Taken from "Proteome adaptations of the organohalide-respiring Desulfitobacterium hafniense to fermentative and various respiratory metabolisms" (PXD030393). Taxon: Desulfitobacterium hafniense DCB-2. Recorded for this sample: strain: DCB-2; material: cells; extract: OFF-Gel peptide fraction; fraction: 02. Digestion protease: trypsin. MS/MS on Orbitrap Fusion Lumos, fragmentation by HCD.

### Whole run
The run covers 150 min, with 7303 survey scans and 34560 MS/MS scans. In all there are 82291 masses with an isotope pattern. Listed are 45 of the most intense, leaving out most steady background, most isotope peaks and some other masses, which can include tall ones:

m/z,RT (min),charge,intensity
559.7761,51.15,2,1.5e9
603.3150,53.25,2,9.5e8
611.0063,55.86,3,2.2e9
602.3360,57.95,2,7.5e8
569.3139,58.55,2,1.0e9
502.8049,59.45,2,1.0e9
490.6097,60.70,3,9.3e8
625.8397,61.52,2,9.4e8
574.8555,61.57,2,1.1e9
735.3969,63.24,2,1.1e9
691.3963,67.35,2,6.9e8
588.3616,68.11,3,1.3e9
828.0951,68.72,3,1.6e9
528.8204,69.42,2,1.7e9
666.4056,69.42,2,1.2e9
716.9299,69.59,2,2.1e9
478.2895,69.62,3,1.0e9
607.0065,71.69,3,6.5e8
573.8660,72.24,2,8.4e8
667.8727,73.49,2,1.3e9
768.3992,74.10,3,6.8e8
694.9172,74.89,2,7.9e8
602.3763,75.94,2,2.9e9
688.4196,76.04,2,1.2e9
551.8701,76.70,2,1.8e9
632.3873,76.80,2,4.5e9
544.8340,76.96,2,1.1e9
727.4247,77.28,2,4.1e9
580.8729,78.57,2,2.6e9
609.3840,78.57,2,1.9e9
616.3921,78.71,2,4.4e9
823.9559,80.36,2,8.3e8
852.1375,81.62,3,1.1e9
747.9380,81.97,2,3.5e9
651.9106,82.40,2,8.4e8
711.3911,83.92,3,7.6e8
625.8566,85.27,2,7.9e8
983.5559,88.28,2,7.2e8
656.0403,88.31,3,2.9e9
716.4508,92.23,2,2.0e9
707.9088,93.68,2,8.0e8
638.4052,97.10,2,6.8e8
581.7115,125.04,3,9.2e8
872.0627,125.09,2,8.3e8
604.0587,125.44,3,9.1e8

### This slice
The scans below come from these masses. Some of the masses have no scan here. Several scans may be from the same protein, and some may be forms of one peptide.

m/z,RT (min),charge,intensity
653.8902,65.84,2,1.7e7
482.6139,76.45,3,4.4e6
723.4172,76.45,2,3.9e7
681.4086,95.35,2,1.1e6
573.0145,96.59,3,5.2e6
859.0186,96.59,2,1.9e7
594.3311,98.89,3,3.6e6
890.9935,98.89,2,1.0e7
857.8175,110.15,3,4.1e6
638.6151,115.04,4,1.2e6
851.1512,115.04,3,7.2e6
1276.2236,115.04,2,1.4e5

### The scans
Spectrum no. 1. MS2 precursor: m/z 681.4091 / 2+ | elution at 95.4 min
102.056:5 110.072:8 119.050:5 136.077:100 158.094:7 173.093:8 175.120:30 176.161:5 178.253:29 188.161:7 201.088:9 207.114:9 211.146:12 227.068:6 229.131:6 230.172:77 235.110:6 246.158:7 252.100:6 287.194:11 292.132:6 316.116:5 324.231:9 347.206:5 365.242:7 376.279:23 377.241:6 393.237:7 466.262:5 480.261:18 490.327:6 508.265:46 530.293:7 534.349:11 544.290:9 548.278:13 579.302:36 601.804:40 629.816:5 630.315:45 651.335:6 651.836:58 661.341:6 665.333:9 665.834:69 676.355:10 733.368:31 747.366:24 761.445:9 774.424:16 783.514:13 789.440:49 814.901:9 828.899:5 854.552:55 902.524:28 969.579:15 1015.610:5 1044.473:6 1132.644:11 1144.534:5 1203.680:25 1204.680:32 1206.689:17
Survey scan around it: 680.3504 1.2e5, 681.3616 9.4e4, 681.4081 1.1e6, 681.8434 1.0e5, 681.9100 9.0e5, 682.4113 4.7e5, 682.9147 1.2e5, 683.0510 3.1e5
Identified fragments:
- immonium Y, 136.077
- y1-NH3, 158.094
- y1, 175.120
- y2-NH3, 229.131
- whole tag, 230.172
- y2, 246.158
- y5++, 287.194
- int(PLL), 324.231
- y3, 347.206
- a1, 365.242
- b1, 393.237
- b2, 508.265
- b3, 579.302
- b4, 676.355
- a5, 761.445
- y7, 783.514
- b5, 789.440
- y8, 854.552
- b6, 902.524
- y9, 969.579
- b7, 1015.610
Putative peptide: [TMT6plex]-YDAPLLLTAR
Confidence: confident, 99%
Close rivals: none in contention
Source protein: Ig domain protein (Dhaf_4481, B8FWI4)

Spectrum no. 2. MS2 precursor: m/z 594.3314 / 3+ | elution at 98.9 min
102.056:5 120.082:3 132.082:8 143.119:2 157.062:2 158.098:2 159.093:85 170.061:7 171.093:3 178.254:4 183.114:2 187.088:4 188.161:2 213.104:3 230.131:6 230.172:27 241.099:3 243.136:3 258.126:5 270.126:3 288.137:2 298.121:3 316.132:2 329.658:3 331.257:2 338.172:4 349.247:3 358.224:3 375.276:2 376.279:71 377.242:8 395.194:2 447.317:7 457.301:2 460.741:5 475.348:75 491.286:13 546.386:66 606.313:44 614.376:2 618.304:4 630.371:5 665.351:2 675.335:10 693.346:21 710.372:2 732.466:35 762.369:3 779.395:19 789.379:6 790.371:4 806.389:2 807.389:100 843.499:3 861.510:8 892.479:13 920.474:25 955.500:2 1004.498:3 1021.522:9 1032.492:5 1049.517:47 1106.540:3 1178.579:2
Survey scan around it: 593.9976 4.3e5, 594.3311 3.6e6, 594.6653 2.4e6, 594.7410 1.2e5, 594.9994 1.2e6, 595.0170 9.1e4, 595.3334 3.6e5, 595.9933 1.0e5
Identified fragments:
- immonium E, 102.056
- immonium F, 120.082
- immonium W, 159.093
- int(WA-CO), 230.131
- whole tag, 230.172
- int(LE), 243.136
- int(WA), 258.126
- int(EW-CO), 288.137
- int(EW-H2O), 298.121
- int(EW), 316.132
- a1, 349.247
- y4-NH3++, 358.224
- y1, 376.279
- b1, 377.242
- y2, 475.348
- b2, 491.286
- y3, 546.386
- b3, 606.313
- a4, 665.351
- b4-H2O, 675.335
- b4, 693.346
- y4, 732.466
- a5, 779.395
- b5-H2O, 789.379
- b5, 807.389
- y5-H2O, 843.499
- y5, 861.510
- a6, 892.479
- b6, 920.474
- a7, 1021.522
- b7-NH3, 1032.492
- b7, 1049.517
Putative peptide: [TMT6plex]-FNDSNLEWAVK[TMT6plex]
Confidence: confident, 99%
Close rivals: none in contention
Source protein: Ig domain protein (Dhaf_4481, B8FWI4)

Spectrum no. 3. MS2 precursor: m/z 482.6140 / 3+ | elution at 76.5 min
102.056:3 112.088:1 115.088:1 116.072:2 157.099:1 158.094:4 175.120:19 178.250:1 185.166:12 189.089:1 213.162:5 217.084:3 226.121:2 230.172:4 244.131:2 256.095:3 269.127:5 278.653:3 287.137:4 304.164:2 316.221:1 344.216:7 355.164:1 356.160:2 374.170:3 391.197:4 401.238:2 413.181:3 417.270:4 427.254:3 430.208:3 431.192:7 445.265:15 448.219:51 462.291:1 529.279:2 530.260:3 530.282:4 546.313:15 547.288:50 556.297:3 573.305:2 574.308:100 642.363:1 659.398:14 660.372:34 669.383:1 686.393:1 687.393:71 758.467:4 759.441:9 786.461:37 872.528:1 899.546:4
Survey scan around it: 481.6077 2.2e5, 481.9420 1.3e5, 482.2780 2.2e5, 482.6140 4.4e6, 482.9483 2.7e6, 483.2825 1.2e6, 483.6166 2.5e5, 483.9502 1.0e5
Identified fragments:
- immonium E, 102.056
- immonium R-NH3, 112.088
- int(VG), 157.099
- y1-NH3, 158.094
- y1, 175.120
- int(IV-CO), 185.166
- int(SE-CO), 189.089
- int(IV), 213.162
- int(SE), 217.084
- int(VGS-H2O), 226.121
- whole tag, 230.172
- int(VGS), 244.131
- y2-NH3, 287.137
- y2, 304.164
- a1, 316.221
- b1, 344.216
- y3-NH3, 374.170
- y3, 391.197
- a2, 417.270
- b2-H2O, 427.254
- y4-H2O, 430.208
- y4-NH3, 431.192
- b2, 445.265
- y4, 448.219
- y5-H2O, 529.279
- y5-NH3, 530.260
- a3, 546.313
- y5, 547.288
- b3-H2O, 556.297
- b3, 574.308
- y6-H2O, 642.363
- a4, 659.398
- y6, 660.372
- b4-H2O, 669.383
- b4, 687.393
- a5, 758.467
- y7, 759.441
- b5, 786.461
- y8, 872.528
- b6, 899.546
Putative peptide: [TMT6plex]-NTEIVIVGSER
Confidence: confident, 99%
Close rivals: none in contention
Source protein: Ig domain protein (Dhaf_4481, B8FWI4)

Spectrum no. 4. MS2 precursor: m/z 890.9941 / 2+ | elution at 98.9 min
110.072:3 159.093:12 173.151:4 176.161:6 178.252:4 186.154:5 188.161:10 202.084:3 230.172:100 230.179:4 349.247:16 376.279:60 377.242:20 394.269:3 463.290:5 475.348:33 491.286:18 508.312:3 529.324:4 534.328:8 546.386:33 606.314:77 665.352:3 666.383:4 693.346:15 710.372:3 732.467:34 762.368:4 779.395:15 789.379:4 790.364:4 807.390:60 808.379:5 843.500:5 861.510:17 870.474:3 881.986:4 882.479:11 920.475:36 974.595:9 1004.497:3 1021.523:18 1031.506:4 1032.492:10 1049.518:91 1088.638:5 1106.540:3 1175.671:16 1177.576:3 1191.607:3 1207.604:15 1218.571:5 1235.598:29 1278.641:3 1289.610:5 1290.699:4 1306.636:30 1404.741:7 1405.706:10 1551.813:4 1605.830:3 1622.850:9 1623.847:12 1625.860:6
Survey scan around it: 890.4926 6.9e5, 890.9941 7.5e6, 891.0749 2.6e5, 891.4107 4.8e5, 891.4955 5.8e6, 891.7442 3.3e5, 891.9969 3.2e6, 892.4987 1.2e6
Same neutral mass as scan 2, in a different charge state and at about the same time. The peaks in common include scan 2's b5, b6, b7, y1, y2, y3, y4 and y5.
Identified fragments:
- immonium W, 159.093
- int(SN), 202.084
- whole tag, 230.172
- a1, 349.247
- y1, 376.279
- b1, 377.242
- a2, 463.290
- y2, 475.348
- b2, 491.286
- y3, 546.386
- b3, 606.314
- a4, 665.352
- b4, 693.346
- y4, 732.467
- a5, 779.395
- b5-H2O, 789.379
- b5-NH3, 790.364
- b5, 807.390
- y5-H2O, 843.500
- y5, 861.510
- prec-H2O++, 881.986
- prec-NH3++, 882.479
- b6, 920.475
- y6, 974.595
- a7, 1021.523
- b7-H2O, 1031.506
- b7-NH3, 1032.492
- b7, 1049.518
- y7, 1088.638
- y8, 1175.671
- a8, 1207.604
- b8-NH3, 1218.571
- b8, 1235.598
- a9, 1278.641
- b9-NH3, 1289.610
- y9, 1290.699
- b9, 1306.636
- y10, 1404.741
- b10, 1405.706
Putative peptide: [TMT6plex]-FNDSNLEWAVK[TMT6plex]
Confidence: confident, 99%
Close rivals: none in contention
Source protein: Ig domain protein (Dhaf_4481, B8FWI4)

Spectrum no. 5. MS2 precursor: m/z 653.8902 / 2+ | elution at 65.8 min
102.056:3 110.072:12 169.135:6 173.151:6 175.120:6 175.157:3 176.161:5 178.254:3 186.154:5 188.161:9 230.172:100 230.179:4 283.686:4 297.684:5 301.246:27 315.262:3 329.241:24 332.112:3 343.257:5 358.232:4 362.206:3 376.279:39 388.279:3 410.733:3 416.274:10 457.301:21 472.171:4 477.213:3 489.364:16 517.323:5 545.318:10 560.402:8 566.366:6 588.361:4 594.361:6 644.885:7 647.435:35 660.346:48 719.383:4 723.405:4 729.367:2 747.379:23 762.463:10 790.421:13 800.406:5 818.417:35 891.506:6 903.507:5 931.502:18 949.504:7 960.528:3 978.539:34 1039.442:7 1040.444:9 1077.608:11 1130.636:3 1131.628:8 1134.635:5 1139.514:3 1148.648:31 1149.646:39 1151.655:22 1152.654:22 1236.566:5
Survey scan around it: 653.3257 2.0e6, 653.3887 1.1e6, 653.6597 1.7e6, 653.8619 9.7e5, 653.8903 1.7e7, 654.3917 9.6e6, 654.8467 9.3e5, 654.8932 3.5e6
Identified fragments:
- immonium E, 102.056
- whole tag, 230.172
- a1, 301.246
- b1, 329.241
- int(SED), 332.112
- y1, 376.279
- a2, 388.279
- b2, 416.274
- y2, 489.364
- a3, 517.323
- b3, 545.318
- y3, 560.402
- prec-H2O++, 644.885
- y4, 647.435
- b4, 660.346
- a5, 719.383
- b5-H2O, 729.367
- b5, 747.379
- y5, 762.463
- a6, 790.421
- b6-H2O, 800.406
- b6, 818.417
- y6, 891.506
- a7, 903.507
- b7, 931.502
- y7-H2O, 960.528
- y7, 978.539
Putative peptide: [TMT6plex]-VSEDSAIK[TMT6plex]
Confidence: confident, 99%
Close rivals: none in contention
Source protein: Ig domain protein (Dhaf_4481, B8FWI4)

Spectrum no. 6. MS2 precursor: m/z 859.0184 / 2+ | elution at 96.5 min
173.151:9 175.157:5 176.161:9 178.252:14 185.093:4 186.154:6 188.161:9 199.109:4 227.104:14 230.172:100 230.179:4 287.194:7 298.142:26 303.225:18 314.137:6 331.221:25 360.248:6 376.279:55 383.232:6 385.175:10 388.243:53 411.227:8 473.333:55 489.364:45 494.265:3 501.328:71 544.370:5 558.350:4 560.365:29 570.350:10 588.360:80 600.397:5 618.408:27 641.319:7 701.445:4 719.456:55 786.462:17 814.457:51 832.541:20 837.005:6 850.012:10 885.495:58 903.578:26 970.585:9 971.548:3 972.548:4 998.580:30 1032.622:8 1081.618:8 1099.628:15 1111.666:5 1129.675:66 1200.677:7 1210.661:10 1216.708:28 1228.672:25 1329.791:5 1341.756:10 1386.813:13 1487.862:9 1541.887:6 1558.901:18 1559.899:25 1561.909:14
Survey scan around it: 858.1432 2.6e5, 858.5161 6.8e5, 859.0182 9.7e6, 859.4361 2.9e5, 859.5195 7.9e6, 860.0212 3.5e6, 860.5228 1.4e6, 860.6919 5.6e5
Identified fragments:
- int(SP), 185.093
- int(PE-CO), 199.109
- int(PE), 227.104
- whole tag, 230.172
- int(PEA), 298.142
- a1, 303.225
- int(SPE), 314.137
- b1, 331.221
- a2, 360.248
- y1, 376.279
- int(SPEA), 385.175
- b2, 388.243
- int(PEAI), 411.227
- a3, 473.333
- y2, 489.364
- b3, 501.328
- a4, 560.365
- b4-H2O, 570.350
- b4, 588.360
- y3-H2O, 600.397
- y3, 618.408
- int(PEAITE), 641.319
- y4-H2O, 701.445
- y4, 719.456
- a6, 786.462
- b6, 814.457
- y5, 832.541
- prec-H2O++, 850.012
- b7, 885.495
- y6, 903.578
- a8, 970.585
- b8, 998.580
- y7, 1032.622
- b9-H2O, 1081.618
- b9, 1099.628
- y8-H2O, 1111.666
- y8, 1129.675
- a10, 1200.677
- b10-H2O, 1210.661
- y9, 1216.708
- b10, 1228.672
- y10, 1329.791
- b11, 1341.756
- y11, 1386.813
Putative peptide: [TMT6plex]-TGLSPEAITELK[TMT6plex]
Confidence: confident, 99%
Close rivals: none in contention
Source protein: Ig domain protein (Dhaf_4481, B8FWI4)

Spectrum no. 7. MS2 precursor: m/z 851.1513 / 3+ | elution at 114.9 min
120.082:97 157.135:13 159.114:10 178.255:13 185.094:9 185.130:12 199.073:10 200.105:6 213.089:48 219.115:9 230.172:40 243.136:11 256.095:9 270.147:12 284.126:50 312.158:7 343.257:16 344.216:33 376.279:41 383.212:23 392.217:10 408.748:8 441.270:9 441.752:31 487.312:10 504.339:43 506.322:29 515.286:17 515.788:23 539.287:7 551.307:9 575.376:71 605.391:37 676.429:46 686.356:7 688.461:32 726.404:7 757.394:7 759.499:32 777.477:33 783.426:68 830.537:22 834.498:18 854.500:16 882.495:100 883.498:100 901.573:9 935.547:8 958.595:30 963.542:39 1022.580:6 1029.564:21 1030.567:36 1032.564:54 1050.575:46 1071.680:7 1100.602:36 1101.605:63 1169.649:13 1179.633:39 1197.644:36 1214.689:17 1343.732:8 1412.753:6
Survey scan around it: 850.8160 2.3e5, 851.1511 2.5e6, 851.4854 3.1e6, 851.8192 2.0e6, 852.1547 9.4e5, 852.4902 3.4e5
Identified fragments:
- immonium F, 120.082
- int(AL-CO), 157.135
- int(PD-CO), 185.094
- int(AL), 185.130
- int(AQ), 200.105
- int(PD), 213.089
- whole tag, 230.172
- int(PDA), 284.126
- b1, 343.257
- y1, 376.279
- y2-NH3, 487.312
- y2, 504.339
- b2, 506.322
- y3, 575.376
- b3, 605.391
- b4, 676.429
- y4, 688.461
- y5, 759.499
- b5, 777.477
- y6, 830.537
- b6, 834.498
- y7, 901.573
- a7, 935.547
- y8, 958.595
- b7, 963.542
- a8, 1022.580
- b8-H2O, 1032.564
- b8, 1050.575
- y9, 1071.680
- a9, 1169.649
- b9-H2O, 1179.633
- b9, 1197.644
Putative peptide: [TMT6plex]-IYVATGESFPDALGAAALAQK[TMT6plex]
Confidence: confident, 99%
Close rivals: none in contention
Source protein: Ig domain protein (Dhaf_4481, B8FWI4)

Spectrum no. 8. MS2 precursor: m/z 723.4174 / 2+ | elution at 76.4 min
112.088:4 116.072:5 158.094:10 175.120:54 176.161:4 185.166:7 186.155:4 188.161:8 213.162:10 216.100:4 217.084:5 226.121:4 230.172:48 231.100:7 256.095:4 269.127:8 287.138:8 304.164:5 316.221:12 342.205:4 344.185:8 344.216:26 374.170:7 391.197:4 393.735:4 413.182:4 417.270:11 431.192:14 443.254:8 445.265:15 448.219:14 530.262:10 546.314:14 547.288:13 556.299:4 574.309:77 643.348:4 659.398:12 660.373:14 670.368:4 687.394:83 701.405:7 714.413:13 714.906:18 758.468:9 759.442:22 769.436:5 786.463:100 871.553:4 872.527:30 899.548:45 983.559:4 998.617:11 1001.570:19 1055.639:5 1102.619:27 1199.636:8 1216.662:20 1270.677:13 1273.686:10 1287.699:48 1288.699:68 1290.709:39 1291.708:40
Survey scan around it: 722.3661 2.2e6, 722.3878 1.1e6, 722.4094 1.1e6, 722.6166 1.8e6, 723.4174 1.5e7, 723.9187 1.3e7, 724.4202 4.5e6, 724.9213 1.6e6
The same neutral mass as scan 3, in a different charge state and at about the same time. Recurring here: scan 3's y1, y2, y3, y4, y5, y6, y7 and y8.
Identified fragments:
- immonium R-NH3, 112.088
- y1-NH3, 158.094
- y1, 175.120
- int(IV-CO), 185.166
- int(IV), 213.162
- int(SE), 217.084
- whole tag, 230.172
- int(TE), 231.100
- y2-NH3, 287.138
- y2, 304.164
- a1, 316.221
- int(EIV), 342.205
- int(TEI), 344.185
- b1, 344.216
- y3-NH3, 374.170
- y3, 391.197
- a2, 417.270
- y4-NH3, 431.192
- int(TEIV), 443.254
- b2, 445.265
- y4, 448.219
- y5-NH3, 530.262
- a3, 546.314
- y5, 547.288
- b3-H2O, 556.299
- b3, 574.309
- y6-NH3, 643.348
- a4, 659.398
- y6, 660.373
- b4-NH3, 670.368
- b4, 687.394
- prec-H2O++, 714.413
- prec-NH3++, 714.906
- a5, 758.468
- y7, 759.442
- b5-NH3, 769.436
- b5, 786.463
- a6, 871.553
- y8, 872.527
- b6, 899.548
- y9-H2O, 983.559
- b7, 998.617
- y9, 1001.570
- b8, 1055.639
- y10, 1102.619
Putative peptide: [TMT6plex]-NTEIVIVGSER
Confidence: confident, 99%
Close rivals: none in contention
Source protein: Ig domain protein (Dhaf_4481, B8FWI4)

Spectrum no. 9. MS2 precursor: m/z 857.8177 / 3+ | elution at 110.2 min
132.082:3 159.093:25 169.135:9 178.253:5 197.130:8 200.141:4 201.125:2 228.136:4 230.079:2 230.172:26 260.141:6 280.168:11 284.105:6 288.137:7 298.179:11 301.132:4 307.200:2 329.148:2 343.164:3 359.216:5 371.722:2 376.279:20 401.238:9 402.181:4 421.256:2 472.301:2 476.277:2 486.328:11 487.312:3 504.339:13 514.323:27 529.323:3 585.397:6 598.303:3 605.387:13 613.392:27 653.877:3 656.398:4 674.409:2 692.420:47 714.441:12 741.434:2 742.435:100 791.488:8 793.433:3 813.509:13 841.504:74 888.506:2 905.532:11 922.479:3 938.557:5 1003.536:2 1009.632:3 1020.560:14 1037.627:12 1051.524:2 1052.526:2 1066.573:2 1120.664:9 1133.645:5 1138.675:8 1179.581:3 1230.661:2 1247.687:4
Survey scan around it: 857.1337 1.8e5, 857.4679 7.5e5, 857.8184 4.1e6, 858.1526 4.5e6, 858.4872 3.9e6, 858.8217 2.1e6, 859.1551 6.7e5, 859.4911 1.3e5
Identified fragments:
- immonium W, 159.093
- int(VP-CO), 169.135
- int(VP), 197.130
- int(NL-CO), 200.141
- int(VT), 201.125
- int(NL), 228.136
- int(DN), 230.079
- whole tag, 230.172
- int(TW-CO), 260.141
- int(PVT-H2O), 280.168
- int(TW), 288.137
- int(PVT), 298.179
- int(WN), 301.132
- int(DNV), 329.148
- int(NLD), 343.164
- y1, 376.279
- b2, 401.238
- int(TWN), 402.181
- a3, 486.328
- y2-NH3, 487.312
- y2, 504.339
- b3, 514.323
- a4, 585.397
- int(PVTWN), 598.303
- y3, 605.387
- b4, 613.392
- y4-H2O, 674.409
- y4, 692.420
- a5, 714.441
- b5, 742.435
- y5, 791.488
- a6, 813.509
- b6, 841.504
- y6-NH3, 888.506
- y6, 905.532
- b7, 938.557
- y7-NH3, 1003.536
- a8, 1009.632
- y7, 1020.560
- b8, 1037.627
- b9-H2O, 1120.664
- y8, 1133.645
- b9, 1138.675
- y9-NH3, 1230.661
- y9, 1247.687
Putative peptide: [TMT6plex]-GNLVEVPVTWNLDNVSTQK[TMT6plex]
Confidence: confident, 99%
Close rivals: none in contention
Source protein: Ig domain protein (Dhaf_4481, B8FWI4)

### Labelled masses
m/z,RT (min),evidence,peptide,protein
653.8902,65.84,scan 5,[TMT6plex]-VSEDSAIK[TMT6plex],Ig domain protein (B8FWI4)
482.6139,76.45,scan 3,[TMT6plex]-NTEIVIVGSER,Ig domain protein (B8FWI4)
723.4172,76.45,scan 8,[TMT6plex]-NTEIVIVGSER,Ig domain protein (B8FWI4)
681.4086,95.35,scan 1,[TMT6plex]-YDAPLLLTAR,Ig domain protein (B8FWI4)
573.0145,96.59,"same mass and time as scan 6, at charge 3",[TMT6plex]-TGLSPEAITELK[TMT6plex],Ig domain protein (B8FWI4)
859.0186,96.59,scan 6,[TMT6plex]-TGLSPEAITELK[TMT6plex],Ig domain protein (B8FWI4)
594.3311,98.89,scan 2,[TMT6plex]-FNDSNLEWAVK[TMT6plex],Ig domain protein (B8FWI4)
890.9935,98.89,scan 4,[TMT6plex]-FNDSNLEWAVK[TMT6plex],Ig domain protein (B8FWI4)
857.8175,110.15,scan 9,[TMT6plex]-GNLVEVPVTWNLDNVSTQK[TMT6plex],Ig domain protein (B8FWI4)
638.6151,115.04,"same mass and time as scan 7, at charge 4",[TMT6plex]-IYVATGESFPDALGAAALAQK[TMT6plex],Ig domain protein (B8FWI4)
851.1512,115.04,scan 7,[TMT6plex]-IYVATGESFPDALGAAALAQK[TMT6plex],Ig domain protein (B8FWI4)
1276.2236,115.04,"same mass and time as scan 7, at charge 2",[TMT6plex]-IYVATGESFPDALGAAALAQK[TMT6plex],Ig domain protein (B8FWI4)

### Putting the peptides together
- Scans 1, 2, 3, 4, 5, 6, 7, 8 and 9: 7 peptides of Ig domain protein (Dhaf_4481, B8FWI4). These scans cover residues 79-100, 202-212, 253-273, 355-373 and 472-490 of its 637 residues.